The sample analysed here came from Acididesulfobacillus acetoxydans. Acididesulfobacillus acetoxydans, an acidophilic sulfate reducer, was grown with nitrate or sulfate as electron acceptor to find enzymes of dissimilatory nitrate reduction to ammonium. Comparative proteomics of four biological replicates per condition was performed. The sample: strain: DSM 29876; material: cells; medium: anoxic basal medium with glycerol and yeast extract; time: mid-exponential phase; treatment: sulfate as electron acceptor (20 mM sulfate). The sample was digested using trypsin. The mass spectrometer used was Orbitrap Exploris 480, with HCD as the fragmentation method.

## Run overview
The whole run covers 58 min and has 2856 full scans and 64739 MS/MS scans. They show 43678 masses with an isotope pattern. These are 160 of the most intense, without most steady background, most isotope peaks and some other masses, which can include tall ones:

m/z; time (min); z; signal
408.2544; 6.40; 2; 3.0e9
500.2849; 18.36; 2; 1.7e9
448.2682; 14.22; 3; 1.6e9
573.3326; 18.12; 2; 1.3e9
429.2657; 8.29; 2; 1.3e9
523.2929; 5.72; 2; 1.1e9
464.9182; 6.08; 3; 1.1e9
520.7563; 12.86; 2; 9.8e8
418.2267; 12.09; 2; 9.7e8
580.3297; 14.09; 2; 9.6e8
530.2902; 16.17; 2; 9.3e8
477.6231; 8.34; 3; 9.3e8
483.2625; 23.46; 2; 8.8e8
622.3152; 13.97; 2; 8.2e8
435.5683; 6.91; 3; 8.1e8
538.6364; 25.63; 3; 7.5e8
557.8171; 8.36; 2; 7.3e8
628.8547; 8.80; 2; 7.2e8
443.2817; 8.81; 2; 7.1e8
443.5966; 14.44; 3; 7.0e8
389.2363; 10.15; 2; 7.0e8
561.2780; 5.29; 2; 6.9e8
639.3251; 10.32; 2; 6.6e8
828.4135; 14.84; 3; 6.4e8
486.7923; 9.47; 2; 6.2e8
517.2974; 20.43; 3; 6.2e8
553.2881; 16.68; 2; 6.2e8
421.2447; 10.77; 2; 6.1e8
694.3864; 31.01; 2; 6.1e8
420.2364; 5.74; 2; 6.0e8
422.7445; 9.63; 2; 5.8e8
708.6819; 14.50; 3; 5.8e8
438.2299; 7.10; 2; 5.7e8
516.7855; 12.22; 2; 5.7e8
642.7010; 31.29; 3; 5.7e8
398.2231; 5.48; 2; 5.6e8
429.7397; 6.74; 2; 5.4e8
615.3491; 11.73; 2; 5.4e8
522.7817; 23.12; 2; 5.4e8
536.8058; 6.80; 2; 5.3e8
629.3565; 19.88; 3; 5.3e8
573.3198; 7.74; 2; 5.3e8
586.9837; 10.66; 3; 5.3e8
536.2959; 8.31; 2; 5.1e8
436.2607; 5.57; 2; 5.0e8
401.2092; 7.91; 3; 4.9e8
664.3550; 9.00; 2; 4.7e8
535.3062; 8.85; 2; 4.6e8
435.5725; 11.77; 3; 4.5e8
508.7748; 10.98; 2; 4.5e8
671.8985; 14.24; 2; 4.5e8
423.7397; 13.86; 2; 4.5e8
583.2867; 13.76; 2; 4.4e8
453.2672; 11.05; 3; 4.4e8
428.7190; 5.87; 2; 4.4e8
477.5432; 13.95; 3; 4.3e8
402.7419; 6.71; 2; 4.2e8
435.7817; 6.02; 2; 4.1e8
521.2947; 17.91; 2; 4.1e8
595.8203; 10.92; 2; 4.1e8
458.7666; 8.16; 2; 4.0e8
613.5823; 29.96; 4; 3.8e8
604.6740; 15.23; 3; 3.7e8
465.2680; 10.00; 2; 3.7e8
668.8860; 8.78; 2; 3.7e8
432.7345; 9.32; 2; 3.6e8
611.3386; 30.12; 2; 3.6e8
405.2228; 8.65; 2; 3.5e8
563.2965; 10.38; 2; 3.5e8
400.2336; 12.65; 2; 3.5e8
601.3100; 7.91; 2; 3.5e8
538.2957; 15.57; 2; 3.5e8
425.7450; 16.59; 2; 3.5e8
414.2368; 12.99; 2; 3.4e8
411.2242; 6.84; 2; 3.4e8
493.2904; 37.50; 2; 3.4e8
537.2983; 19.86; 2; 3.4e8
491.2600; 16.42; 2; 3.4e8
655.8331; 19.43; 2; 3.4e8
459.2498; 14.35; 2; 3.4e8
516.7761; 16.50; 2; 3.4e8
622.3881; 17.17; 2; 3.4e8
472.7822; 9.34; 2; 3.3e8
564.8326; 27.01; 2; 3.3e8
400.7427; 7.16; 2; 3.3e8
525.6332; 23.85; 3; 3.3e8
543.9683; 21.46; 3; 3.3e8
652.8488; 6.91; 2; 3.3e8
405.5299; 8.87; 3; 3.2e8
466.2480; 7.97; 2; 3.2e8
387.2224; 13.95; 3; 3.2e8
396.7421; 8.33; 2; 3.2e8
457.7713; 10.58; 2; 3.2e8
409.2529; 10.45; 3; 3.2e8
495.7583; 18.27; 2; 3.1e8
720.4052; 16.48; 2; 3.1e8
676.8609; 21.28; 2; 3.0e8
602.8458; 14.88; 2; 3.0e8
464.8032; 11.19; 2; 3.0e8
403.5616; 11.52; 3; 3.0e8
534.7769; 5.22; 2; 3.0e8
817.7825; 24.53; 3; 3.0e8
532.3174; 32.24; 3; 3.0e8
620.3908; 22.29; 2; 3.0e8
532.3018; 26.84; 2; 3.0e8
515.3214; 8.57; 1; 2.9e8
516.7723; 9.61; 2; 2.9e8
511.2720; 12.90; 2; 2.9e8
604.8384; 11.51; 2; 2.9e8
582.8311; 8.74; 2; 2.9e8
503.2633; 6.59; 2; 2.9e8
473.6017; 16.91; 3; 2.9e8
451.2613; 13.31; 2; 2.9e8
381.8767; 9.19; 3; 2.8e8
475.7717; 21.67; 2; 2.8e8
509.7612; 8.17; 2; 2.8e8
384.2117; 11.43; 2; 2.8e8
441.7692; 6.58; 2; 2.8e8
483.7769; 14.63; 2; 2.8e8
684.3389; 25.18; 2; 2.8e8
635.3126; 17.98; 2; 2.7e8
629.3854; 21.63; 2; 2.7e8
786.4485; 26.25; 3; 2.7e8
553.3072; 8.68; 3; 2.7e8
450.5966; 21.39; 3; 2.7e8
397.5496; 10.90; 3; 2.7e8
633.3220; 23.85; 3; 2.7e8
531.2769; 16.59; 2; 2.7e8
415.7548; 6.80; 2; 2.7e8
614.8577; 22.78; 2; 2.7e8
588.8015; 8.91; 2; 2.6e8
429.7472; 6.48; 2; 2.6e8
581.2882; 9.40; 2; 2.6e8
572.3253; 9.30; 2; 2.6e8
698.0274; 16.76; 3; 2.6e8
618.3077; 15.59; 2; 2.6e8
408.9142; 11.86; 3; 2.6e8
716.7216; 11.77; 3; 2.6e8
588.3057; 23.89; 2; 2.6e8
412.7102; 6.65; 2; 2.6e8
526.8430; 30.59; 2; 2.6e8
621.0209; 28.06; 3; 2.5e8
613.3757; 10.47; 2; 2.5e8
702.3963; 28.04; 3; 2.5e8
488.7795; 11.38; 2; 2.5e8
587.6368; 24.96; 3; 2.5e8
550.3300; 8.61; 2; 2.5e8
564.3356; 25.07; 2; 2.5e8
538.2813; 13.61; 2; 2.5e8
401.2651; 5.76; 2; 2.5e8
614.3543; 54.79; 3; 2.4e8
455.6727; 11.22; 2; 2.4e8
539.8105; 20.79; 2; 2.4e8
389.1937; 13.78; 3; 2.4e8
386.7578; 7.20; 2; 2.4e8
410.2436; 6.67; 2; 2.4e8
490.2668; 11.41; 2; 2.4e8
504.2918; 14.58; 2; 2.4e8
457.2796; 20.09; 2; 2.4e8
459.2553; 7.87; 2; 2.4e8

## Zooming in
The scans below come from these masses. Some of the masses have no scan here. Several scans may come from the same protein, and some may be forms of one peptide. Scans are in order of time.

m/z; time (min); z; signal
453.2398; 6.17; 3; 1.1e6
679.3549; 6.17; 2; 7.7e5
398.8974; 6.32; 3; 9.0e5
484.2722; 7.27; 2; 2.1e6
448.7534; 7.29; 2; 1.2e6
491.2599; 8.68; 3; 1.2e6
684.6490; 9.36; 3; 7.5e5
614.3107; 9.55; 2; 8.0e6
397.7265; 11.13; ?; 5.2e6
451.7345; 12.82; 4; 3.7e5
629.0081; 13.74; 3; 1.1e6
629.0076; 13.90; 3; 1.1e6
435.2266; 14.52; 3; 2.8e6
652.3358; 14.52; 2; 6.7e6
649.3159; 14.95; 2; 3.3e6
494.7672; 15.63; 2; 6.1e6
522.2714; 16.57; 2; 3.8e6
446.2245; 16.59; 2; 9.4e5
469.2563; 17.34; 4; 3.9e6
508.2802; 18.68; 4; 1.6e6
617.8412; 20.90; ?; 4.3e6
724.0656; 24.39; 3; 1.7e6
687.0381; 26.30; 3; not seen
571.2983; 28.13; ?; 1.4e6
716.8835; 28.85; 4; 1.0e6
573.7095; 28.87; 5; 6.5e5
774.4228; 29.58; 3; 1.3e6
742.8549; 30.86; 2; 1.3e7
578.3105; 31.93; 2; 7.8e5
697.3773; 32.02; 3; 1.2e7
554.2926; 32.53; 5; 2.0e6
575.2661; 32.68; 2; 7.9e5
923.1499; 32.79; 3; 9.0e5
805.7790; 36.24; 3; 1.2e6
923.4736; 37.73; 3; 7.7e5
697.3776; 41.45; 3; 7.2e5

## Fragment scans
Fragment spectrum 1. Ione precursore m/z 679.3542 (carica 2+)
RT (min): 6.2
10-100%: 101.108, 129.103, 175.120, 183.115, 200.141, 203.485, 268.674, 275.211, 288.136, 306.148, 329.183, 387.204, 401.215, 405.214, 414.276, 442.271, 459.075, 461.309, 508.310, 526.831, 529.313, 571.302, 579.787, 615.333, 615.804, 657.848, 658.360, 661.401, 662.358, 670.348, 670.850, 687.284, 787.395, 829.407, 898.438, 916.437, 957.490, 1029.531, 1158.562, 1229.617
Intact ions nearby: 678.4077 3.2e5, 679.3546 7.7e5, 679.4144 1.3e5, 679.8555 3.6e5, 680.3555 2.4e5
Explained peaks:
175.120: y1+ +R
401.215: y3+ +PE
529.313: y4+ +K
658.360: y5+ +E
787.395: y6+ +E
916.437: y7+ +E
1029.531: y8+ +L
1158.562: y9+ +E
579.787: y9++
1229.617: y10+ +A
200.141: b2+ +KA
329.183: b3+ +E
442.271: b4+ +L
571.302: b5+ +E
829.407: b7+ +EE
957.490: b8+ +K
898.438: y7-H2O+
183.115: b2-NH3+
101.108: a1+
414.276: a4+
670.348: prec-H2O++
670.850: prec-NH3++
Putative peptide: KAELEEEKPER (prob. 99%)
Source protein: ABC transporter (DEACI_2874, A0A8S0WZW2)

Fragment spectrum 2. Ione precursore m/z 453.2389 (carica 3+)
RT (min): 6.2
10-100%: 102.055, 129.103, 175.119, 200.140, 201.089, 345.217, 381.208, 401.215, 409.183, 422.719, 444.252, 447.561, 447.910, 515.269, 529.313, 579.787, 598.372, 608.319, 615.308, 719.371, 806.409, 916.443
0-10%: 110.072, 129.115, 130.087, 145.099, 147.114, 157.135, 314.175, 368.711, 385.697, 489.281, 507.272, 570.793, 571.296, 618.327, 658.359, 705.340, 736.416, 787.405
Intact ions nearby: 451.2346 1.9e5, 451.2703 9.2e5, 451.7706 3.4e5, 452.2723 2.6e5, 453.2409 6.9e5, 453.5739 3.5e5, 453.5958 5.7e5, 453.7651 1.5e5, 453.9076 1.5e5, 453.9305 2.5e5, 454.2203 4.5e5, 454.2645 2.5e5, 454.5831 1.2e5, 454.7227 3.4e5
The same neutral mass as scan 1, at another charge and at about the same time. Recurring here: that scan's b2+, y1+, y3+, y4+, y5+, y6+, y7+ and y9++.
Explained peaks:
175.119: y1+ +R
401.215: y3+ +PE
529.313: y4+ +K
658.359: y5+ +E
787.405: y6+ +E
916.443: y7+ +E
515.269: y8++ +L
579.787: y9++ +E
615.308: y10++ +A
200.140: b2+ +KA
385.697: y6-NH3++
570.793: y9-H2O++
447.561: prec-NH3+++
314.175: internal AEL
102.055: imm E
129.115: imm R
571.296: y9-H2O++ 13C
Putative peptide: KAELEEEKPER (prob. 99%)
Source protein: ABC transporter (DEACI_2874, A0A8S0WZW2)

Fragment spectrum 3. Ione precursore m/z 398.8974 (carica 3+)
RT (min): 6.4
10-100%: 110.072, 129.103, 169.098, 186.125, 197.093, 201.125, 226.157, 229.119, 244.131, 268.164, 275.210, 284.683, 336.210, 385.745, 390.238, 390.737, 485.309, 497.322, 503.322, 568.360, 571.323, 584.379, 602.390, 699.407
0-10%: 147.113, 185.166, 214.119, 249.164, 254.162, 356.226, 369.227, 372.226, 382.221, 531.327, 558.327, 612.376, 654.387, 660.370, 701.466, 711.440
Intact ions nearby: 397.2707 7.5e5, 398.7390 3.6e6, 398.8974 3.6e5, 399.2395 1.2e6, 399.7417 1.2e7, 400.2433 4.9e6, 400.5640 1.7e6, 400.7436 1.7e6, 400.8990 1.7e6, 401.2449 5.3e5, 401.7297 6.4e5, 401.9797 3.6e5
Explained peaks:
531.327: y5+
660.370: y6+ +E
268.164: b5++
110.072: imm H
Putative peptide: RAAVHETALAR (prob. 60%)
Source protein: Ribonuclease M5 (rnmV, A0A8S0XUZ1), if the peptide is right

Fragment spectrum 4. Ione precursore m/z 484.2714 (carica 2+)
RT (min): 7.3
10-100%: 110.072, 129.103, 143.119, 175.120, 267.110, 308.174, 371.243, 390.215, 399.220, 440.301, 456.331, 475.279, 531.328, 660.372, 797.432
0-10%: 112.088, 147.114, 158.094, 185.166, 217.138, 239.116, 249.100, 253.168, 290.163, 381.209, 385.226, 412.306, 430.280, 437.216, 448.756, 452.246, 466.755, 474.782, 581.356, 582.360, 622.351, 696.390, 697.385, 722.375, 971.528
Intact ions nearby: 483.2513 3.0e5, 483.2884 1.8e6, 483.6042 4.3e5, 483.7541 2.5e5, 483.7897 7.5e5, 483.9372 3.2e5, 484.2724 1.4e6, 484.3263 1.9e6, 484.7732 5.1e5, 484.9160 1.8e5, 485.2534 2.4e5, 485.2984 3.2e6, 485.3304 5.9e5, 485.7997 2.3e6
Explained peaks:
175.120: y1+ +R
430.280: y4+ +ALA
531.328: y5+ +T
660.372: y6+ +E
797.432: y7+ +H
399.220: y7++
448.756: y8++ +V
308.174: b3+ +AVH
437.216: b4+ +E
158.094: y1-NH3+
390.215: y7-H2O++
290.163: b3-H2O+
143.119: a2+
239.116: internal HE-CO
249.100: internal HE-H2O
267.110: internal HE
110.072: imm H
112.088: imm R-NH3
Putative peptide: AVHETALAR (prob. 99%)
Source protein: Ribonuclease M5 (rnmV, A0A8S0XUZ1)

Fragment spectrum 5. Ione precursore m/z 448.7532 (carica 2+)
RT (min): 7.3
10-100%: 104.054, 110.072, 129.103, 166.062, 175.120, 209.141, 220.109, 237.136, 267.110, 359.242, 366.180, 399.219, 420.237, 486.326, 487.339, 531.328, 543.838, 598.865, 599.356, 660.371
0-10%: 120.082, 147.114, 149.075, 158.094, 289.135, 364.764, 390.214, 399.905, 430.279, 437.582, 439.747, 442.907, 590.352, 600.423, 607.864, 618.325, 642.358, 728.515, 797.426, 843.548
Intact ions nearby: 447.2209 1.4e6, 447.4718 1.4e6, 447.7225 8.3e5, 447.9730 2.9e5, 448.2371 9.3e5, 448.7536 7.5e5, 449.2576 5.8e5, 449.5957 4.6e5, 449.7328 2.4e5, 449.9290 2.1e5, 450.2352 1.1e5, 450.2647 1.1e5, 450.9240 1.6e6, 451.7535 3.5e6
Compared with scan 4, this peptide measures about 71.04 Da lighter. The two peak together, so the shorter may have broken off the longer in the ion source. Recurring here: that scan's y1+, y4+, y5+, y6+, y7+ and y7++. Moved by the same mass: scan 4's b3+ to 237.136 (b2+ here), b4+ to 366.180 (b3+ here).
Explained peaks:
175.120: y1+ +R
359.242: y3+ +LA
430.279: y4+ +A
531.328: y5+ +T
660.371: y6+ +E
797.426: y7+ +H
399.219: y7++
237.136: b2+ +VH
366.180: b3+ +E
158.094: y1-NH3+
642.358: y6-H2O+
390.214: y7-H2O++
209.141: a2+
439.747: prec-H2O++
267.110: internal HE
110.072: imm H
Putative peptide: VHETALAR (prob. 99%)
Source protein: Ribonuclease M5 (rnmV, A0A8S0XUZ1)

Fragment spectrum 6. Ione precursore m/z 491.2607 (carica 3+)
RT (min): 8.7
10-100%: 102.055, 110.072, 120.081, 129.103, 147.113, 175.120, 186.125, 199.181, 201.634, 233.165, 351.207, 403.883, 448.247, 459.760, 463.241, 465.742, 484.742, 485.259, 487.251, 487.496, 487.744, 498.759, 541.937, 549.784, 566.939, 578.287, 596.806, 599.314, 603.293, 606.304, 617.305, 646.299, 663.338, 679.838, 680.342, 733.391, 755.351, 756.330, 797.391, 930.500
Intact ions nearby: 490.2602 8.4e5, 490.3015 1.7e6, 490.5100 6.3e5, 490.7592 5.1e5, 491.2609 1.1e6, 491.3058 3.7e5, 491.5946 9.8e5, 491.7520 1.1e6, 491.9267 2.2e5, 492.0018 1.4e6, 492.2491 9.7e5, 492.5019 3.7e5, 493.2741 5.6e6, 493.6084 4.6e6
Explained peaks:
175.120: y1+ +R
930.500: y8+
465.742: y8++
606.304: y11++ +GSH
679.838: y12++ +F
233.165: a2+
485.259: prec-H2O+++
110.072: imm H
120.081: imm F
680.342: y12++ 13C
Putative peptide: IFGSHPHHVDAVR (prob. 75%)
Source protein: Uncharacterized protein (DEACI_2059, A0A8S0WA63), if the peptide is right

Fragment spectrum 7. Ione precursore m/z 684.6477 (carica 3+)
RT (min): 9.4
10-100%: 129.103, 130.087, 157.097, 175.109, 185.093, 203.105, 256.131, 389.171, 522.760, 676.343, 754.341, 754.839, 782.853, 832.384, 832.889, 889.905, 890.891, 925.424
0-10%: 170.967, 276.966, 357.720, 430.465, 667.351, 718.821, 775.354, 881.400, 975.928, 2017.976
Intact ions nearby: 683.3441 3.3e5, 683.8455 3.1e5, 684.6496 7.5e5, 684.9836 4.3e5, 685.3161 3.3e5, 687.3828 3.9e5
Explained peaks:
522.760: y8++
718.821: y11++ +NYD
754.341: y12++ +A
782.853: y13++ +G
832.384: y14++ +V
889.905: y15++ +D
925.424: y16++ +A
975.928: y17++ +T
203.105: b2+ +TT
389.171: b4+ +AD
881.400: y15-NH3++
185.093: b2-H2O+
256.131: b3-H2O+
175.109: a2+
129.103: internal VG-CO
157.097: internal VG
754.839: y12++ 13C
832.889: y14++ 13C
Putative peptide: TTADVGANYDSHREQTMR (prob. 90%)
Source protein: Uncharacterized protein (DEACI_1409, A0A8S0WXP6)

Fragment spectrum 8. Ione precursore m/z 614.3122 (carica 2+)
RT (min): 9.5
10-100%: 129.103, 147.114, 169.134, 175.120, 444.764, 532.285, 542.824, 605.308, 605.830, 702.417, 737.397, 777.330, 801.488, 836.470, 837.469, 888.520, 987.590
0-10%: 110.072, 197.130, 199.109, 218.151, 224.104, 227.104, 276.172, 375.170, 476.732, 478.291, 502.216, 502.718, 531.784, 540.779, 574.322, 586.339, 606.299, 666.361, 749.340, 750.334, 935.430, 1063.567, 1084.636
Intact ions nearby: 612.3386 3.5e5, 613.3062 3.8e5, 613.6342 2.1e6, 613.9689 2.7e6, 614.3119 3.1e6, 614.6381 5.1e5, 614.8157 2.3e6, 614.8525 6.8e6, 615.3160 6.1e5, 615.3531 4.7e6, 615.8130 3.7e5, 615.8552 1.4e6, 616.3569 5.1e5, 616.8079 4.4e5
Explained peaks:
175.120: y1+ +R
478.291: y3+ +FR
476.732: y7++
540.779: y8++ +K
276.172: b2+ +FK
750.334: b6+
935.430: y7-NH3+
605.308: prec-H2O++
Putative peptide: FKTEEDFRR (prob. 90%)
Source protein: Hdr-like menaquinol oxidoreductase iron-sulfur subunit 1 (DEACI_0675, A0A8S0XAK9)
Looks chimeric with: GSPVSVKENIAK/2 at m/z 614.85, with y1+ 147.114, y2+ 218.151, y5+ 574.322, y6+ 702.417, y7+ 801.488, y8+ 888.520, y9+ 987.590, y10+ 1084.636

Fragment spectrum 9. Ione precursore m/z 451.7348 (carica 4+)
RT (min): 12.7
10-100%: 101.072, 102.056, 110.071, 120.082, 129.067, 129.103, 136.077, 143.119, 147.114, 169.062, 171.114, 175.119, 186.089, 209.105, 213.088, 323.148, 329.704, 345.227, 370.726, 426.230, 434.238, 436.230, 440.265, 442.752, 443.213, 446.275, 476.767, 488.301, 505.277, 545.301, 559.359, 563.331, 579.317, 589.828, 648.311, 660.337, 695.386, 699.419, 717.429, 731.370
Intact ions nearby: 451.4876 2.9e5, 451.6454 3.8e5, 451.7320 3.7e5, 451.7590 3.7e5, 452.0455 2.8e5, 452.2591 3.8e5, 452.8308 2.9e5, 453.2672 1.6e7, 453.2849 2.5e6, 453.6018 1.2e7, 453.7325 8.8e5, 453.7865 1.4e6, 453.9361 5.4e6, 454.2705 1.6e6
Explained peaks:
147.114: y1+ +K
370.726: y6++
476.767: y8++ +PD
505.277: y9++ +G
209.105: b2+ +AH
323.148: b3+ +N
436.230: b4+ +I
648.311: b6+ +PD
129.103: y1-H2O+
101.072: imm Q
110.071: imm H
120.082: imm F
Putative peptide: AHNIPDFGPDSKHQIK (prob. 99%)
Source protein: Hdr-like menaquinol oxidoreductase iron-sulfur subunit 1 (DEACI_0675, A0A8S0XAK9)
Looks chimeric with: GQGTLTLGR/2 at m/z 451.76, with y1+ 175.119, b2+ 186.089, y3+ 345.227, y4+ 446.275, y5+ 559.359, y7+ 717.429

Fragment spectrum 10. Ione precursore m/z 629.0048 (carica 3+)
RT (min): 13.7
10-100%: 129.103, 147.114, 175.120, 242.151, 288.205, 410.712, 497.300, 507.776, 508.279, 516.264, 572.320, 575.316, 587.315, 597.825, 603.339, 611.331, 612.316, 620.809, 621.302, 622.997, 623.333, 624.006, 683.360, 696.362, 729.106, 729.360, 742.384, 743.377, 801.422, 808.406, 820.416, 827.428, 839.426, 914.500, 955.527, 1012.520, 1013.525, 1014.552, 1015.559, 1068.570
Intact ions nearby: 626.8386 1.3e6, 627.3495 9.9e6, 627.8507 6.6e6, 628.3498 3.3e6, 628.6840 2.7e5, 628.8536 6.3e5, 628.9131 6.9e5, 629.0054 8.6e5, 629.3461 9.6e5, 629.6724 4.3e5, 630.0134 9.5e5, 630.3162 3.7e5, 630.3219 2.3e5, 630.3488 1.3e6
Explained peaks:
175.120: y1+ +R
516.264: y9++
808.406: y15++
742.384: y6-NH3+
1013.525: y9-H2O+
622.997: prec-H2O+++
623.333: prec-NH3+++
Putative peptide: LRGEIGVENASGEEIRR (prob. 60%)
Source protein: Ribonuclease M5 (rnmV, A0A8S0XUZ1), if the peptide is right

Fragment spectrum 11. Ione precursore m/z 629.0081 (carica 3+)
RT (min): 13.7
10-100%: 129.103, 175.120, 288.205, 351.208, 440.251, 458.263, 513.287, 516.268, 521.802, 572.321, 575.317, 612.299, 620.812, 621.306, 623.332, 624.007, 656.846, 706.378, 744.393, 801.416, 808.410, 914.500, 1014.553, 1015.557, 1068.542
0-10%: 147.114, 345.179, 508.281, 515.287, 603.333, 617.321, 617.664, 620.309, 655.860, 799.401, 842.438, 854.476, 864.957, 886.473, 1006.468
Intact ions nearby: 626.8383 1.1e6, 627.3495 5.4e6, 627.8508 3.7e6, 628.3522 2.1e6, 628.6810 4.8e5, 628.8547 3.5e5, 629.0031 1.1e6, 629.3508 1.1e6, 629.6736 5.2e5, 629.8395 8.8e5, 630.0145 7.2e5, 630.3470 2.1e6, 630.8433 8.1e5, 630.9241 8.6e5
Explained peaks:
175.120: y1+ +R
516.268: y9++
808.410: y15++
854.476: b8+
706.378: y13-H2O++
799.401: y15-H2O++
623.332: prec-NH3+++
Putative peptide: LRGEIGVENASGEEIRR (prob. 90%)
Source protein: Ribonuclease M5 (rnmV, A0A8S0XUZ1)
Looks chimeric with: DTKLGPEEITR/2 at m/z 629.84, with b3+ 345.179, b4+ 458.263, b5+ 515.287, y6+ 744.393, y7+ 801.416, y8+ 914.500

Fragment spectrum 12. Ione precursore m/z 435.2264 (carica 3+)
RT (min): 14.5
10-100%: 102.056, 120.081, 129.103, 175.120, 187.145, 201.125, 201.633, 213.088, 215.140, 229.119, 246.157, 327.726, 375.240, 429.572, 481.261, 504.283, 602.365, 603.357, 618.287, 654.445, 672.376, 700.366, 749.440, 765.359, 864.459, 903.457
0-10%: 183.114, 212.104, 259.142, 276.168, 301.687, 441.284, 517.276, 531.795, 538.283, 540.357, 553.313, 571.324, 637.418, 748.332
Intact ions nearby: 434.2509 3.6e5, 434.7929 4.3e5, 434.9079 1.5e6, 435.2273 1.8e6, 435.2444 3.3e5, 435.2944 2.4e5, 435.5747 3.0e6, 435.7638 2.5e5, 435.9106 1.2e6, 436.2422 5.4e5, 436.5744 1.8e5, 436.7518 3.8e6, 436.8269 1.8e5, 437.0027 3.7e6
Explained peaks:
602.365: y5+
301.687: y5++
749.440: y6+ +F
864.459: y7+ +D
481.261: y8++ +P
538.283: y9++ +N
229.119: b2+ +DI
129.103: y1-H2O+
201.125: a2+
120.081: imm F
Putative peptide: DINPDFPTRTK (prob. 99%)
Source protein: Hdr-like menaquinol oxidoreductase iron-sulfur subunit 1 (DEACI_0675, A0A8S0XAK9)
Looks chimeric with: AKQIVFNEEAR/3 at m/z 435.57, with y1+ 175.120, y2+ 246.157, b4+ 441.284, b5+ 540.357, y5+ 618.287, y6+ 765.359

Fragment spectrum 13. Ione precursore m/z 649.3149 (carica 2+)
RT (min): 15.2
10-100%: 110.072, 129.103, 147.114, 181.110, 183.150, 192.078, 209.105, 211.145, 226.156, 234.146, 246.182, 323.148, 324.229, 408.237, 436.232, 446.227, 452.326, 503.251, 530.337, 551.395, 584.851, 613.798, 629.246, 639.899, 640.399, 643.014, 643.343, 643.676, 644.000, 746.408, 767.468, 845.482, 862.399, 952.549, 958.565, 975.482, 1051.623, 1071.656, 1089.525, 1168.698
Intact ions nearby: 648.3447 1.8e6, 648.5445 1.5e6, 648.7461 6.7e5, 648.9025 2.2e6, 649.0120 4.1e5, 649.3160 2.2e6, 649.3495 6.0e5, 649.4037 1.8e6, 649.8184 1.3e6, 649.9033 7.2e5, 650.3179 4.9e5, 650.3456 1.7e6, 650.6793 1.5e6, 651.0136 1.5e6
Relative to scan 9, the neutral mass is about 506.29 Da lighter. The peaks in common include scan 9's b2+, b3+, b4+ and y1+.
Explained peaks:
147.114: y1+ +K
234.146: y2+ +S
446.227: y4+ +PD
503.251: y5+ +G
862.399: y8+ +PDF
975.482: y9+ +I
1089.525: y10+ +N
613.798: y11++ +H
209.105: b2+ +AH
323.148: b3+ +N
436.232: b4+ +I
129.103: y1-H2O+
181.110: a2+
408.237: a4+
183.150: internal IP-CO
211.145: internal IP
110.072: imm H
Putative peptide: AHNIPDFGPDSK (prob. 99%)
Source protein: Hdr-like menaquinol oxidoreductase iron-sulfur subunit 1 (DEACI_0675, A0A8S0XAK9)
Looks chimeric with: KPLLVTDQGVVK/2 at m/z 648.90, with b2+ 226.156, y2+ 246.182, b4+ 452.326, y5+ 530.337, b5+ 551.395, y7+ 746.408, b7+ 767.468, y8+ 845.482, b9+ 952.549, y9+ 958.565, b10+ 1051.623, y11+ 1168.698

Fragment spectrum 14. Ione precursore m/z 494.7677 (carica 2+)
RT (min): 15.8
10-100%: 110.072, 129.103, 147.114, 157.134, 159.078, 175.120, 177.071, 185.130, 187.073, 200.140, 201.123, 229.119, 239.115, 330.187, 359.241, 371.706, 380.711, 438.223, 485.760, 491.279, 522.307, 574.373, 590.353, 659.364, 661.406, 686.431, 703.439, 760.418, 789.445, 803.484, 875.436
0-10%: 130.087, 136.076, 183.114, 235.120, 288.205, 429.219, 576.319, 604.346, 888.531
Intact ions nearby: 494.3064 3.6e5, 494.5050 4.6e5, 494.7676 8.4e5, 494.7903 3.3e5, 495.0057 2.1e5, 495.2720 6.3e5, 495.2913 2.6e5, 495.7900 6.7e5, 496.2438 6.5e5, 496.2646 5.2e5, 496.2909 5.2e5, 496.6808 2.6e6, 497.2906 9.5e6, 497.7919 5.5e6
Explained peaks:
175.120: y1+ +R
288.205: y2+ +I
359.241: y3+ +A
522.307: y4+ +Y
659.364: y5+ +H
330.187: y5++
760.418: y6+ +T
380.711: y6++
875.436: y7+ +D
438.223: y7++
229.119: b2+ +LD
371.706: y6-H2O++
429.219: y7-H2O++
201.123: a2+
485.760: prec-H2O++
157.134: internal AI-CO
185.130: internal AI
239.115: internal TH
110.072: imm H
136.076: imm Y
Putative peptide: LDTHYAIR (prob. 99%)
Source protein: Hdr-like menaquinol oxidoreductase iron-sulfur subunit 1 (DEACI_0675, A0A8S0XAK9)

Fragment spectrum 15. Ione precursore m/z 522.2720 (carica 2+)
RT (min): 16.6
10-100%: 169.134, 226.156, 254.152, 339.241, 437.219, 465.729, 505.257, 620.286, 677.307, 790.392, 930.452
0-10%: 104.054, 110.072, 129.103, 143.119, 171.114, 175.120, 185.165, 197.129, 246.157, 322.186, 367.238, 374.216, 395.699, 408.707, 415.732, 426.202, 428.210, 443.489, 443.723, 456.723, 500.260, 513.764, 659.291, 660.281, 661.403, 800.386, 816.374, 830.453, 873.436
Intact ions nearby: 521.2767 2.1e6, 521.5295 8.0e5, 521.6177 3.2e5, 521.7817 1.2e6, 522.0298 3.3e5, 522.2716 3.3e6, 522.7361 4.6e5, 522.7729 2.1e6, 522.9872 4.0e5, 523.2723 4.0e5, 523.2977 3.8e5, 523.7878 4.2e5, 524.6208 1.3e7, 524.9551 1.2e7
Explained peaks:
175.120: y1+ +R
246.157: y2+ +A
374.216: y3+ +Q
505.257: y4+ +M
620.286: y5+ +D
677.307: y6+ +G
790.392: y7+ +L
395.699: y7++
873.436: y8+ +T(-h2o)
437.219: y8++
930.452: y9+ +G
465.729: y9++
171.114: b2+ +LG
254.152: b3+ +T(-h2o)
367.238: b4+ +L
659.291: y6-H2O+
660.281: y6-NH3+
428.210: y8-H2O++
456.723: y9-H2O++
143.119: a2+
226.156: a3+
339.241: a4+
513.764: prec-NH3++
169.134: internal T(-h2o)L-CO
197.129: internal T(-h2o)L
104.054: imm M
Putative peptide: LGT(-h2o)LGDMQAR (prob. 90%)
Source protein: FAD-dependent pyridine nucleotide-disulfide oxidoreductase (DEACI_0789, A0A8S0WHM5)

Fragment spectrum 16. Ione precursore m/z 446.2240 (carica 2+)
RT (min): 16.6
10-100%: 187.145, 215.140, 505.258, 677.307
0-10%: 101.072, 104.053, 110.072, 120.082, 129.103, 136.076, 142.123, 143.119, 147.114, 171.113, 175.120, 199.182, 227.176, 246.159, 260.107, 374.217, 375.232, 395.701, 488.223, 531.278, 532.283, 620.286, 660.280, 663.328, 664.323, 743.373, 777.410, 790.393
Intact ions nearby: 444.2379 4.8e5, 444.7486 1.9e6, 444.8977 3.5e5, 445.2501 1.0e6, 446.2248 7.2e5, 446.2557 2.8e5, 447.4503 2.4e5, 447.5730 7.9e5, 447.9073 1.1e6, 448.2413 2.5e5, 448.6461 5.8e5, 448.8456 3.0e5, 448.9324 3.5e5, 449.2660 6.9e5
Compared with scan 15, this peptide measures about 152.10 Da lighter. The two peak together, so the shorter may have broken off the longer in the ion source. The peaks in common include that scan's y1+, y2+, y3+, y4+, y5+, y6+, y7+ and y7++. Shifted by that mass: that scan's b4+ to 215.140 (b2+ here).
Explained peaks:
175.120: y1+ +R
246.159: y2+ +A
374.217: y3+ +Q
505.258: y4+ +M
620.286: y5+ +D
677.307: y6+ +G
790.393: y7+ +L
395.701: y7++
215.140: b2+ +TL
660.280: y6-NH3+
187.145: a2+
143.119: internal LG-CO
171.113: internal LG
260.107: internal MQ
101.072: imm Q
104.053: imm M
Putative peptide: TLGDMQAR (prob. 99%)
Source protein: FAD-dependent pyridine nucleotide-disulfide oxidoreductase (DEACI_0789, A0A8S0WHM5)

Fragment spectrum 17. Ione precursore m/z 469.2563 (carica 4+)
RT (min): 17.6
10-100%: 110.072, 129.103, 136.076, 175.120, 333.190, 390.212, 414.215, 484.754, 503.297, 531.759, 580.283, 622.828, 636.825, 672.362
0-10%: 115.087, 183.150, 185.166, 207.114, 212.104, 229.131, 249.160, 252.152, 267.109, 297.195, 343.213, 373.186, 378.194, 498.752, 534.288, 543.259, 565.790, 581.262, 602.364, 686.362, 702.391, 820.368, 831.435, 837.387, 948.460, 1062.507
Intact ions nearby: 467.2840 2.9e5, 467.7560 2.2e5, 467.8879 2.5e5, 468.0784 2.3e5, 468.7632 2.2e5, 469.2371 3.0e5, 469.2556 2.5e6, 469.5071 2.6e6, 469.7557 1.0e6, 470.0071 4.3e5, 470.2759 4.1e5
Explained peaks:
175.120: y1+ +R
333.190: y3+ +SA
390.212: y4+ +G
503.297: y5+ +I
252.152: y5++
602.364: y6+ +V
414.215: b3+ +YLH
543.259: b4+ +E
820.368: b7+ +GGY
948.460: b8+ +K
1062.507: b10+ +GG
531.759: b10++
580.283: b11++ +P
636.825: b12++ +I
686.362: b13++ +V
229.131: y2-NH3+
373.186: y4-NH3+
249.160: a2+
212.104: internal GGP
267.109: internal HE
110.072: imm H
136.076: imm Y
Putative peptide: YLHEGGYKGGPIVIGSAR (prob. 99%)
Source protein: FAD-dependent pyridine nucleotide-disulfide oxidoreductase (DEACI_0789, A0A8S0WHM5)

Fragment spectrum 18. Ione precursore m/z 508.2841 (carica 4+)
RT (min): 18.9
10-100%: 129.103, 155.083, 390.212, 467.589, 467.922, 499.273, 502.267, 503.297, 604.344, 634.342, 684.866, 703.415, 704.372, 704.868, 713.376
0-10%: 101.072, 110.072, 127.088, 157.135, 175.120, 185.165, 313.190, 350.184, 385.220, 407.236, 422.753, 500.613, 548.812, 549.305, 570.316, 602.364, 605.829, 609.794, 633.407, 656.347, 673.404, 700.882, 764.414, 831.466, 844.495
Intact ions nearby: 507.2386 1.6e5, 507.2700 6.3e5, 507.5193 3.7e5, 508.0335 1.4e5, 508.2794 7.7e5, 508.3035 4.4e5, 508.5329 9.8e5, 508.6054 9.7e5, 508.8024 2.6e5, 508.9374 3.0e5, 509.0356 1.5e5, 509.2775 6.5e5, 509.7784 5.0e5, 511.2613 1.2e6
Against scan 17, the neutral mass is about 156.11 Da heavier. Recurring here: scan 17's y1+, y4+, y5+ and y6+. Shifted by that mass, divided by the ion's charge: that scan's b3+ to 570.316 (b4+ here), b13++ to 764.414 (b14++ here).
Explained peaks:
175.120: y1+ +R
390.212: y4+ +GSA
503.297: y5+ +I
602.364: y6+ +V
570.316: b4+
350.184: b5++ +E
764.414: b14++
110.072: imm H
Putative peptide: RYLHEGGYKGGPIVIGSAR (prob. 90%)
Source protein: FAD-dependent pyridine nucleotide-disulfide oxidoreductase (DEACI_0789, A0A8S0WHM5)

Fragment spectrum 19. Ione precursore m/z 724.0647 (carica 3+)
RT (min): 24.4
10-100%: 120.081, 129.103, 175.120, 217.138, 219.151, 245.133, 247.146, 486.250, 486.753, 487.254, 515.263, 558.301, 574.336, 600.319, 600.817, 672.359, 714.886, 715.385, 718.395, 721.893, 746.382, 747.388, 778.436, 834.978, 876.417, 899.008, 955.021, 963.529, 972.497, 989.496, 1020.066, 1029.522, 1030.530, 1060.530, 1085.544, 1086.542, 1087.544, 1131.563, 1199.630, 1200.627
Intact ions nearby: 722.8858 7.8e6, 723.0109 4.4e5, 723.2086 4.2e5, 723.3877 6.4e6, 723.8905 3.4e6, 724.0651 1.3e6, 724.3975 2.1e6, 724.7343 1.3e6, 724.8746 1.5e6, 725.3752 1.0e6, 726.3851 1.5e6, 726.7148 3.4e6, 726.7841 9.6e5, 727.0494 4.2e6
Explained peaks:
175.120: y1+ +R
558.301: y10++
672.359: y12++ +VE
721.893: y13++ +V
778.436: y14++ +I
834.978: y15++ +L
899.008: y16++ +Q
963.529: y17++ +E
1020.066: y18++ +I
245.133: b2+ +MI
955.021: y17-NH3++
217.138: a2+
718.395: prec-NH3+++
Putative peptide: MIEQLIVVEGKNDAEAVRR (prob. 99%)
Source protein: Ribonuclease M5 (rnmV, A0A8S0XUZ1)

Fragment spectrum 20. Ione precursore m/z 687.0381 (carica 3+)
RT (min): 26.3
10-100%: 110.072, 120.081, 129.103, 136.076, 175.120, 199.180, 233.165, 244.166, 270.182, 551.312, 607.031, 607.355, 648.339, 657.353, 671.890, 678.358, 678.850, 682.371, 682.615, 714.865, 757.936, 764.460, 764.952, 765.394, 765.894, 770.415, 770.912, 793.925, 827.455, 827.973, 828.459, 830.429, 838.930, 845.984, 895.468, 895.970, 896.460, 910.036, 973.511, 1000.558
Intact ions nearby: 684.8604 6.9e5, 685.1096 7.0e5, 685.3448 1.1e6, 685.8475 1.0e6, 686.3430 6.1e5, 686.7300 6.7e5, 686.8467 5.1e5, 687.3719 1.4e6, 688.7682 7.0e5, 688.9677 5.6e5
Explained peaks:
175.120: y1+ +R
551.312: y9++
657.353: y11++ +PD
714.865: y12++ +D
765.394: y13++ +T
838.930: y14++ +F
895.468: y15++ +I
270.182: b3+ +GVI
129.103: a2+
120.081: imm F
765.894: y13++ 13C
895.970: y15++ 13C
Putative peptide: GVIIFTDPDSVGERIRER (prob. 90%)
Source protein: Ribonuclease M5 (rnmV, A0A8S0XUZ1)

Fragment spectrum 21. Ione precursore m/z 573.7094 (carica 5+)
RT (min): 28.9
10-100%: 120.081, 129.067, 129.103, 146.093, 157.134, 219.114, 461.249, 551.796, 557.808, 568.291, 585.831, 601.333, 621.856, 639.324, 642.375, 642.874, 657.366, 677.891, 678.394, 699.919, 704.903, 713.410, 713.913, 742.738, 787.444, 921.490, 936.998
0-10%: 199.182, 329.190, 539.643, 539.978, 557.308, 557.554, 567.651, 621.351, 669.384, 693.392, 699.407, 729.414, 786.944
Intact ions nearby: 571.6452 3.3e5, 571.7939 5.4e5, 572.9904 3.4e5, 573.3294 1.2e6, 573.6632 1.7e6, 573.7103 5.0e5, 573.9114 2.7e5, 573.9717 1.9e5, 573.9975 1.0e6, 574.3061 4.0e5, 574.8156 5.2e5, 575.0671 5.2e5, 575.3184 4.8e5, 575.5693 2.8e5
Explained peaks:
551.796: y9++
601.333: y10++ +V
693.392: y12++ +AL
936.998: y17++
742.738: y21+++
568.291: b6+
639.324: b7+ +A
120.081: imm F
Putative peptide: ARGPEGAPGAKPGDFAALVAEREELLSR (prob. 60%)
Source protein: Uncharacterized protein (DEACI_2059, A0A8S0WA63), if the peptide is right

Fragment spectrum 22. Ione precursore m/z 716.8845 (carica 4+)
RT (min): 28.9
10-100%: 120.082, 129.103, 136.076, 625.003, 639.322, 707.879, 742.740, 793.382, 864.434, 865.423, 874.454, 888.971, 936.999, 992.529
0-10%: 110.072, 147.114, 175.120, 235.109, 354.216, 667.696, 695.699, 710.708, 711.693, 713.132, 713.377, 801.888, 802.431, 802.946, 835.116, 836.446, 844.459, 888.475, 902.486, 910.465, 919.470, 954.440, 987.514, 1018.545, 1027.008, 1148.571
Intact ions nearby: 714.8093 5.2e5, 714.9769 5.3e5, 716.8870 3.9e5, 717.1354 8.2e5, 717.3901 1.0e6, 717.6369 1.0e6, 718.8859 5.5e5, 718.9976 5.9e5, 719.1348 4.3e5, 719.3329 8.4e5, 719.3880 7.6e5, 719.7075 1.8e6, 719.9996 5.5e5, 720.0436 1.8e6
Explained peaks:
175.120: y1+ +R
802.431: y14++
888.475: y16++ +GD
936.999: y17++ +P
625.003: y17+++
667.696: y18+++ +K
742.740: y21+++ +PGA
639.322: b7+
793.382: b9+ +PG
864.434: b10+ +A
992.529: b11+ +K
354.216: internal PGAK
120.082: imm F
888.971: y16++ 13C
Putative peptide: ARGPEGAPGAKPGDFAALVAEREELLSR (prob. 90%)
Source protein: Uncharacterized protein (DEACI_2059, A0A8S0WA63)

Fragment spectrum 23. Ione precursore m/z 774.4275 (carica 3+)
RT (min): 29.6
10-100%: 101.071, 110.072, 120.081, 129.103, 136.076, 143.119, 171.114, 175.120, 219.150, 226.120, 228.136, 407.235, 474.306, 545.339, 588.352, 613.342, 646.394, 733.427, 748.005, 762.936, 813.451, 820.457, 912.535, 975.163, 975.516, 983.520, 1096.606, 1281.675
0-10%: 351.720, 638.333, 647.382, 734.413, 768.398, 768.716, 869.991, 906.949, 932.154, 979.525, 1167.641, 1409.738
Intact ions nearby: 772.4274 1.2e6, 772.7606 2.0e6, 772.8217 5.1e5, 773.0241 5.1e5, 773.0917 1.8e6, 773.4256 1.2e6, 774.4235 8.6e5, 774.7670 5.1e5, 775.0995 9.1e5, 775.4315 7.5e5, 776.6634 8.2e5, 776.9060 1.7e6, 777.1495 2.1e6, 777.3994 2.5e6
Explained peaks:
175.120: y1+ +R
545.339: y5+
646.394: y6+ +T
733.427: y7+ +S
820.457: y8+ +S
983.520: y9+ +Y
1096.606: y10+ +L
1167.641: y11+ +A
1281.675: y12+ +N
1409.738: y13+ +Q
474.306: b4+
588.352: b5+ +N
813.451: b7+ +PQ
407.235: b7++
912.535: b8+ +V
613.342: b11++ +QNA
219.150: a2+
226.120: internal PQ
228.136: internal QV
638.333: internal PQVQNA
101.071: imm Q
120.081: imm F
136.076: imm Y
Putative peptide: FVKVNPQVQNALYSSTASLVR (prob. 99%)
Source protein: Sporulation integral membrane protein YtvI (DEACI_1767, A0A8S0W4P4)

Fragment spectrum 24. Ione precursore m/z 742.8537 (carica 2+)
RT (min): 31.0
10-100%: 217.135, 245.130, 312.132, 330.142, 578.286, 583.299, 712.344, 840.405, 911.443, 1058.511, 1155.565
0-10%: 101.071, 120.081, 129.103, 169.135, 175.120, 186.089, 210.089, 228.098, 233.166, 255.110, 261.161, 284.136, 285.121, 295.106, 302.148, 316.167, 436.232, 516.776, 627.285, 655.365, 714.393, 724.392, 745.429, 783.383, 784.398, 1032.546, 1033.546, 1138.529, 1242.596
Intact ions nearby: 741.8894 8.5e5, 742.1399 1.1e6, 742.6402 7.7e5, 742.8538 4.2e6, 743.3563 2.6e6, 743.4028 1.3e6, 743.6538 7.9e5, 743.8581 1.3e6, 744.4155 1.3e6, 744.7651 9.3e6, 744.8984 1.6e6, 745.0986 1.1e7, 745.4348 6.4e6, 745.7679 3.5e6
Explained peaks:
175.120: y1+ +R
436.232: y3+ +FN
583.299: y4+ +F
712.344: y5+ +E
783.383: y6+ +A
840.405: y7+ +G
911.443: y8+ +A
1058.511: y9+ +F
1155.565: y10+ +P
578.286: y10++
1242.596: y11+ +S
186.089: b3+ +GGA
330.142: b5+ +GS
1138.529: y10-NH3+
312.132: b5-H2O+
302.148: a5+
217.135: internal PF-CO
245.130: internal PF
316.167: internal PFA
120.081: imm F
Putative peptide: GGAGSPFAGAEFFNR (prob. 99%)
Source protein: Ribonuclease M5 (rnmV, A0A8S0XUZ1)

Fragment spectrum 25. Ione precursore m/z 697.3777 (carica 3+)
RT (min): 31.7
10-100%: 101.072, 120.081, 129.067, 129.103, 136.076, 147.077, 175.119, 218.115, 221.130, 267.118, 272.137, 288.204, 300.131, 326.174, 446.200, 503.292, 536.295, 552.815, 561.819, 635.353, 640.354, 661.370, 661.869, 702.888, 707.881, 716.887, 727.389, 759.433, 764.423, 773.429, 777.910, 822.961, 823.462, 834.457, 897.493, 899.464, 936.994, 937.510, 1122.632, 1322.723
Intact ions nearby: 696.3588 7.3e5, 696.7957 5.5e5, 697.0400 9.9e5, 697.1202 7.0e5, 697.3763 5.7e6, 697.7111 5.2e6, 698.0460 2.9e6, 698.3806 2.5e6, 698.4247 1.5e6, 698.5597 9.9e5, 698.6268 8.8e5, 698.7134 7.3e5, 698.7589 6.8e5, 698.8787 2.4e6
Explained peaks:
147.077: y2+ +GA
218.115: y3+ +A
446.200: y7+
1122.632: b11+
561.819: b11++
635.353: b12++ +F
716.887: b13++ +Y
773.429: b14++ +L
822.961: b15++ +V
129.067: y2-H2O+
552.815: b11-H2O++
707.881: b13-H2O++
764.423: b14-H2O++
120.081: imm F
136.076: imm Y
823.462: b15++ 13C
Putative peptide: RKPELGTGPSVFYLVGGGGAGA (prob. 90%)
Source protein: Hdr-like menaquinol oxidoreductase iron-sulfur subunit 1 (DEACI_0675, A0A8S0XAK9)

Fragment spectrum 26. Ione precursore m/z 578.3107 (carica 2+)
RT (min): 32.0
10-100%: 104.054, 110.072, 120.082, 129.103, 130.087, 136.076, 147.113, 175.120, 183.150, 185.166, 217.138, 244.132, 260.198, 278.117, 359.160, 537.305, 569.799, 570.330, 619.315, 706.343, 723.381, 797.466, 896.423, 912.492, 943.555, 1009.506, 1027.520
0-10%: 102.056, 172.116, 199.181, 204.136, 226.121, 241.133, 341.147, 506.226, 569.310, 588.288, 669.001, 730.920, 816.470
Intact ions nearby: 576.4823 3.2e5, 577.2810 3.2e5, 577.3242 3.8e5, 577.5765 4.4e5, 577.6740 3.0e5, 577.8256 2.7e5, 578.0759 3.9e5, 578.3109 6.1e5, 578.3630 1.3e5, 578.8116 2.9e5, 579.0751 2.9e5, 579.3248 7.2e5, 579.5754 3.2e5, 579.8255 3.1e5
Explained peaks: -
Putative peptide: unidentified

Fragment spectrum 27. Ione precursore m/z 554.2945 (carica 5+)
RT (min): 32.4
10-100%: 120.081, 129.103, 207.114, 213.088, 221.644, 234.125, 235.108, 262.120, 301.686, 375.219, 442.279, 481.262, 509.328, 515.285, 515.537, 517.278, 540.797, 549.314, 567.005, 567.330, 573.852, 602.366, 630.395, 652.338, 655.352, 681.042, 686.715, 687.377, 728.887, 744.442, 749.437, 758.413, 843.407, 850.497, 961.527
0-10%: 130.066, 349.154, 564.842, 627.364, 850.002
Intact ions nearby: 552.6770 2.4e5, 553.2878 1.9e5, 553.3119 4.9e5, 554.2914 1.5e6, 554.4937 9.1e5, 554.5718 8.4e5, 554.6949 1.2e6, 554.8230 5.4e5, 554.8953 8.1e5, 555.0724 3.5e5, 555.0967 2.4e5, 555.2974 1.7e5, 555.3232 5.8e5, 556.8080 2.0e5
Against scan 12, this peptide measures about 1463.78 Da heavier. Shared peaks include scan 12's y5+, y5++, y6+ and y8++.
Explained peaks:
602.366: y5+
301.686: y5++
749.437: y6+ +F
375.219: y6++
481.262: y8++ +PD
652.338: y11++ +DIN
686.715: y17+++
235.108: b2+ +SF
349.154: b3+ +N
129.103: y1-H2O+
207.114: a2+
213.088: internal DP
234.125: internal FN-CO
262.120: internal FN
627.364: internal PRPYI
120.081: imm F
Putative peptide: SFNFVDPRPYIKDINPDFPTRTK (prob. 90%)
Source protein: Hdr-like menaquinol oxidoreductase iron-sulfur subunit 1 (DEACI_0675, A0A8S0XAK9)

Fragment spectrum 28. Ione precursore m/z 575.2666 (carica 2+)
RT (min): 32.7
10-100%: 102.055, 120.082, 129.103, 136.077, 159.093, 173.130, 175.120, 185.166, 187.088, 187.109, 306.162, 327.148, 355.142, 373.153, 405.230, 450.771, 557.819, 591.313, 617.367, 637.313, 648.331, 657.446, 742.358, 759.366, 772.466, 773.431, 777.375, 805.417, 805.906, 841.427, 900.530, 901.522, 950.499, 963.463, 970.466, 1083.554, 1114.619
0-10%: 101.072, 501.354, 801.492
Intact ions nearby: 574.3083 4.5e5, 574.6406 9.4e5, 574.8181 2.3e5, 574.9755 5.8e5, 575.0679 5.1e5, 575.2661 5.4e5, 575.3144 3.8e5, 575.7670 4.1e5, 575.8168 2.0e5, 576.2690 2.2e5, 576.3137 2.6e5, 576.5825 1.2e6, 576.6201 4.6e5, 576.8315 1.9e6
Explained peaks:
175.120: y1+ +R
306.162: y2+ +M
405.230: y3+ +V
591.313: y4+ +W
648.331: y5+ +G
777.375: y6+ +E
963.463: y7+ +W
373.153: b3+ +EGW
759.366: y6-H2O+
355.142: b3-H2O+
102.055: a1+
159.093: imm W
Putative peptide: EGWEGWVMR (prob. 99%)
Source protein: Cupin domain protein (DEACI_2450, A0A8S0WZ21)

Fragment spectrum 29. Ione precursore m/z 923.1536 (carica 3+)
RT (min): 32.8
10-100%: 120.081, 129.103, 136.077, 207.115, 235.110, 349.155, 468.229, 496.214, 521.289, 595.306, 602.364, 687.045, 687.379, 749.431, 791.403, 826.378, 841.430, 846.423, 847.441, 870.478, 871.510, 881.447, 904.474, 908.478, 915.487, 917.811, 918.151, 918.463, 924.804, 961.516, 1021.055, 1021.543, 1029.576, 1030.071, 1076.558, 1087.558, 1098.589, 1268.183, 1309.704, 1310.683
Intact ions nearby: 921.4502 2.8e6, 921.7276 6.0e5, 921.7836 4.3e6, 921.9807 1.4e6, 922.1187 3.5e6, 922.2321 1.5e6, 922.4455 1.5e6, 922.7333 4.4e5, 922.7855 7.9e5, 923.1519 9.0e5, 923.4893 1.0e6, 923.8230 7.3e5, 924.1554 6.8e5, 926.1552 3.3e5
Same neutral mass as scan 27, in a different charge state and at about the same time. Recurring here: scan 27's b2+, b3+, y5+ and y6+.
Explained peaks:
602.364: y5+
749.431: y6+ +F
961.516: y8+ +PD
1029.576: y17++
235.110: b2+ +SF
349.155: b3+ +N
496.214: b4+ +F
129.103: y1-H2O+
847.441: y7-NH3+
1021.055: y17-NH3++
207.115: a2+
468.229: a4+
120.081: imm F
136.077: imm Y
Putative peptide: SFNFVDPRPYIKDINPDFPTRTK (prob. 90%)
Source protein: Hdr-like menaquinol oxidoreductase iron-sulfur subunit 1 (DEACI_0675, A0A8S0XAK9)

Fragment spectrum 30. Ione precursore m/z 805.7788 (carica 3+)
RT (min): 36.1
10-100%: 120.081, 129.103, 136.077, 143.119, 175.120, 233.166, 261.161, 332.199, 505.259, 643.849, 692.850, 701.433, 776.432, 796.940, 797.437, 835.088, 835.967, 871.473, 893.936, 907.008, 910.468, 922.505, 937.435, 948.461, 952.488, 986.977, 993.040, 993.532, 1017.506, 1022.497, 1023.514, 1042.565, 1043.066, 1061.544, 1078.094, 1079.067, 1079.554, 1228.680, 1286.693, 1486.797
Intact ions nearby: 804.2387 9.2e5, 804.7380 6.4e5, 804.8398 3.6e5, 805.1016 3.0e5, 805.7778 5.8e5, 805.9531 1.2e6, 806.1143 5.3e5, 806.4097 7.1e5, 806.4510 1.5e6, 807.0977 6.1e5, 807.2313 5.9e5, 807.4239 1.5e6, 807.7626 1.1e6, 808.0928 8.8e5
Explained peaks:
175.120: y1+ +R
505.259: y4+ +MQA
948.461: y9+
1061.544: y10+ +L
1286.693: y12+ +PK
643.849: y12++
1486.797: y14+ +TV
835.967: y16++ +AL
907.008: y18++ +AA
993.040: y20++ +GD
1042.565: y21++ +V
1078.094: y22++ +A
261.161: b2+ +IF
332.199: b3+ +A
233.166: a2+
120.081: imm F
1043.066: y21++ 13C
Putative peptide: IFAVGDAAALTVPKLGTLGDMQAR (prob. 99%)
Source protein: FAD-dependent pyridine nucleotide-disulfide oxidoreductase (DEACI_0789, A0A8S0WHM5)

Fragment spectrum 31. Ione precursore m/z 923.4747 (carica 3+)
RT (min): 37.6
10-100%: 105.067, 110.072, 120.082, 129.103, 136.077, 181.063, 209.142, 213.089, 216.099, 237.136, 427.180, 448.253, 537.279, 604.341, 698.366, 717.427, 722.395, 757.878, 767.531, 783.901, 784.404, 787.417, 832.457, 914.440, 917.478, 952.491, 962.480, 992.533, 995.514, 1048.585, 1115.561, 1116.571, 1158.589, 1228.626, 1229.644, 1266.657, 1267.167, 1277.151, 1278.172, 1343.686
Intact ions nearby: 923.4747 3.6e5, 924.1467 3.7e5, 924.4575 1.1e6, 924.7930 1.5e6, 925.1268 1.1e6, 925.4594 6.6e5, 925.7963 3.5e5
Explained peaks:
448.253: y4+
604.341: y6+ +GV
717.427: y7+ +L
832.457: y8+ +D
995.514: y9+ +Y
1158.589: y10+ +Y
1228.626: y22++
1277.151: y23++ +P
216.099: b2+ +SQ
136.077: imm Y
Putative peptide: SQPDDVTLKEQLANAYYDLGVTATR (prob. 90%)
Source protein: TPR repeat region circular profile (DEACI_0401, A0A8S0WL19)

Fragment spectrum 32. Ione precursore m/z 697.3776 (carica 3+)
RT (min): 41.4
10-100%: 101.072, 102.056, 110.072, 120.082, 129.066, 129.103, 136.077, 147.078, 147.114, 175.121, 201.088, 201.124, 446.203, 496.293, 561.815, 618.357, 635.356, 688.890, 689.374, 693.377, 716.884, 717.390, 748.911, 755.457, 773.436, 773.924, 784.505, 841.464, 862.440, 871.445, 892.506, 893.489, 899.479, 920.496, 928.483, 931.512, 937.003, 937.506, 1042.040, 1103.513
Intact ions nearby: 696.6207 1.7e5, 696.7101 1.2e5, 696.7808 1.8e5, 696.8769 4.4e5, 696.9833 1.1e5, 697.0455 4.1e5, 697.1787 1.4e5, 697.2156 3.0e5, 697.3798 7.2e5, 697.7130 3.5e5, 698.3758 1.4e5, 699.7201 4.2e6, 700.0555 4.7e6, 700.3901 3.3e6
Same precursor as scan 25, but 10 min later. Recurring here: scan 25's b11++, b12++, b13++, b14++, y2+ and y7+.
Explained peaks:
147.078: y2+ +GA
446.203: y7+
561.815: b11++
635.356: b12++ +F
716.884: b13++ +Y
773.436: b14++ +L
937.003: b19++
129.066: y2-H2O+
899.479: b18-H2O++
928.483: b19-NH3++
102.056: imm E
120.082: imm F
136.077: imm Y
717.390: b13++ 13C
937.506: b19++ 13C
Putative peptide: RKPELGTGPSVFYLVGGGGAGA (prob. 90%)
Source protein: Hdr-like menaquinol oxidoreductase iron-sulfur subunit 1 (DEACI_0675, A0A8S0XAK9)

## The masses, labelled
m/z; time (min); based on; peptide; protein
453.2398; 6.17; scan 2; KAELEEEKPER; ABC transporter (A0A8S0WZW2)
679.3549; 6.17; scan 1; KAELEEEKPER; ABC transporter (A0A8S0WZW2)
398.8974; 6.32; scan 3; RAAVHETALAR (uncertain); rnmV, if the peptide is right
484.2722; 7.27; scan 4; AVHETALAR; rnmV
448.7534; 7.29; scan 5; VHETALAR; rnmV
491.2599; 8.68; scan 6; IFGSHPHHVDAVR (uncertain); Uncharacterized protein (A0A8S0WA63), if the peptide is right
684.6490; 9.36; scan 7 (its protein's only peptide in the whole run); TTADVGANYDSHREQTMR; Uncharacterized protein (A0A8S0WXP6) (rests on one peptide)
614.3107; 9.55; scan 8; FKTEEDFRR; Hdr-like menaquinol oxidoreductase iron-sulfur subunit 1 (A0A8S0XAK9)
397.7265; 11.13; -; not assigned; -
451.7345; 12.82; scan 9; AHNIPDFGPDSKHQIK; Hdr-like menaquinol oxidoreductase iron-sulfur subunit 1 (A0A8S0XAK9)
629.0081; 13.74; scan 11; LRGEIGVENASGEEIRR; rnmV
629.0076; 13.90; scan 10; LRGEIGVENASGEEIRR (uncertain); rnmV, if the peptide is right
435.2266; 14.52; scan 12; DINPDFPTRTK; Hdr-like menaquinol oxidoreductase iron-sulfur subunit 1 (A0A8S0XAK9)
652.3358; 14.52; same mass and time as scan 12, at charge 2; DINPDFPTRTK; Hdr-like menaquinol oxidoreductase iron-sulfur subunit 1 (A0A8S0XAK9)
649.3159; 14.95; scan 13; AHNIPDFGPDSK; Hdr-like menaquinol oxidoreductase iron-sulfur subunit 1 (A0A8S0XAK9)
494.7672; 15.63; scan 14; LDTHYAIR; Hdr-like menaquinol oxidoreductase iron-sulfur subunit 1 (A0A8S0XAK9)
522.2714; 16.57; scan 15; LGT(-h2o)LGDMQAR; FAD-dependent pyridine nucleotide-disulfide oxidoreductase (A0A8S0WHM5)
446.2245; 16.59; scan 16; TLGDMQAR; FAD-dependent pyridine nucleotide-disulfide oxidoreductase (A0A8S0WHM5)
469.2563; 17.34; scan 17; YLHEGGYKGGPIVIGSAR; FAD-dependent pyridine nucleotide-disulfide oxidoreductase (A0A8S0WHM5)
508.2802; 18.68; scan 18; RYLHEGGYKGGPIVIGSAR; FAD-dependent pyridine nucleotide-disulfide oxidoreductase (A0A8S0WHM5)
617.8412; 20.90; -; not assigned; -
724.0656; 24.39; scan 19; MIEQLIVVEGKNDAEAVRR; rnmV
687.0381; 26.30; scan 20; GVIIFTDPDSVGERIRER; rnmV
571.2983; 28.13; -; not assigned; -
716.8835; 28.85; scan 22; ARGPEGAPGAKPGDFAALVAEREELLSR; Uncharacterized protein (A0A8S0WA63)
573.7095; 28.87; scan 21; ARGPEGAPGAKPGDFAALVAEREELLSR (uncertain); Uncharacterized protein (A0A8S0WA63), if the peptide is right
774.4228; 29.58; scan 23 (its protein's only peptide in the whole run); FVKVNPQVQNALYSSTASLVR; Sporulation integral membrane protein YtvI (A0A8S0W4P4) (rests on one peptide)
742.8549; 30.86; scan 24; GGAGSPFAGAEFFNR; rnmV
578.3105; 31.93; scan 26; not assigned; -
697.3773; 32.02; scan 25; RKPELGTGPSVFYLVGGGGAGA; Hdr-like menaquinol oxidoreductase iron-sulfur subunit 1 (A0A8S0XAK9)
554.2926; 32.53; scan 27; SFNFVDPRPYIKDINPDFPTRTK; Hdr-like menaquinol oxidoreductase iron-sulfur subunit 1 (A0A8S0XAK9)
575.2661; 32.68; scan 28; EGWEGWVMR; Cupin domain protein (A0A8S0WZ21)
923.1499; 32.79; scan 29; SFNFVDPRPYIKDINPDFPTRTK; Hdr-like menaquinol oxidoreductase iron-sulfur subunit 1 (A0A8S0XAK9)
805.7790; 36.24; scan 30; IFAVGDAAALTVPKLGTLGDMQAR; FAD-dependent pyridine nucleotide-disulfide oxidoreductase (A0A8S0WHM5)
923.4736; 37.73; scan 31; SQPDDVTLKEQLANAYYDLGVTATR; TPR repeat region circular profile (A0A8S0WL19)
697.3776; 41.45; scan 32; RKPELGTGPSVFYLVGGGGAGA; Hdr-like menaquinol oxidoreductase iron-sulfur subunit 1 (A0A8S0XAK9)

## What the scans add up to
- Scans 4, 5, 11, 19, 20 and 24: 6 peptides of Ribonuclease M5 (rnmV, A0A8S0XUZ1). These scans cover residues 1-19, 50-67, 87-103 and 188-211 of its 211 residues. Scans 3 and 10 may belong here too.
- Scans 8, 9, 12, 13, 14, 25, 27, 29 and 32: 7 peptides of Hdr-like menaquinol oxidoreductase iron-sulfur subunit 1 (DEACI_0675, A0A8S0XAK9). These scans cover residues 66-74, 82-97, 177-199 and 244-273 of its 273 residues.
- Scans 15, 16, 17, 18 and 30: 5 peptides of FAD-dependent pyridine nucleotide-disulfide oxidoreductase (DEACI_0789, A0A8S0WHM5). These scans cover residues 148-166 and 309-332 of its 425 residues.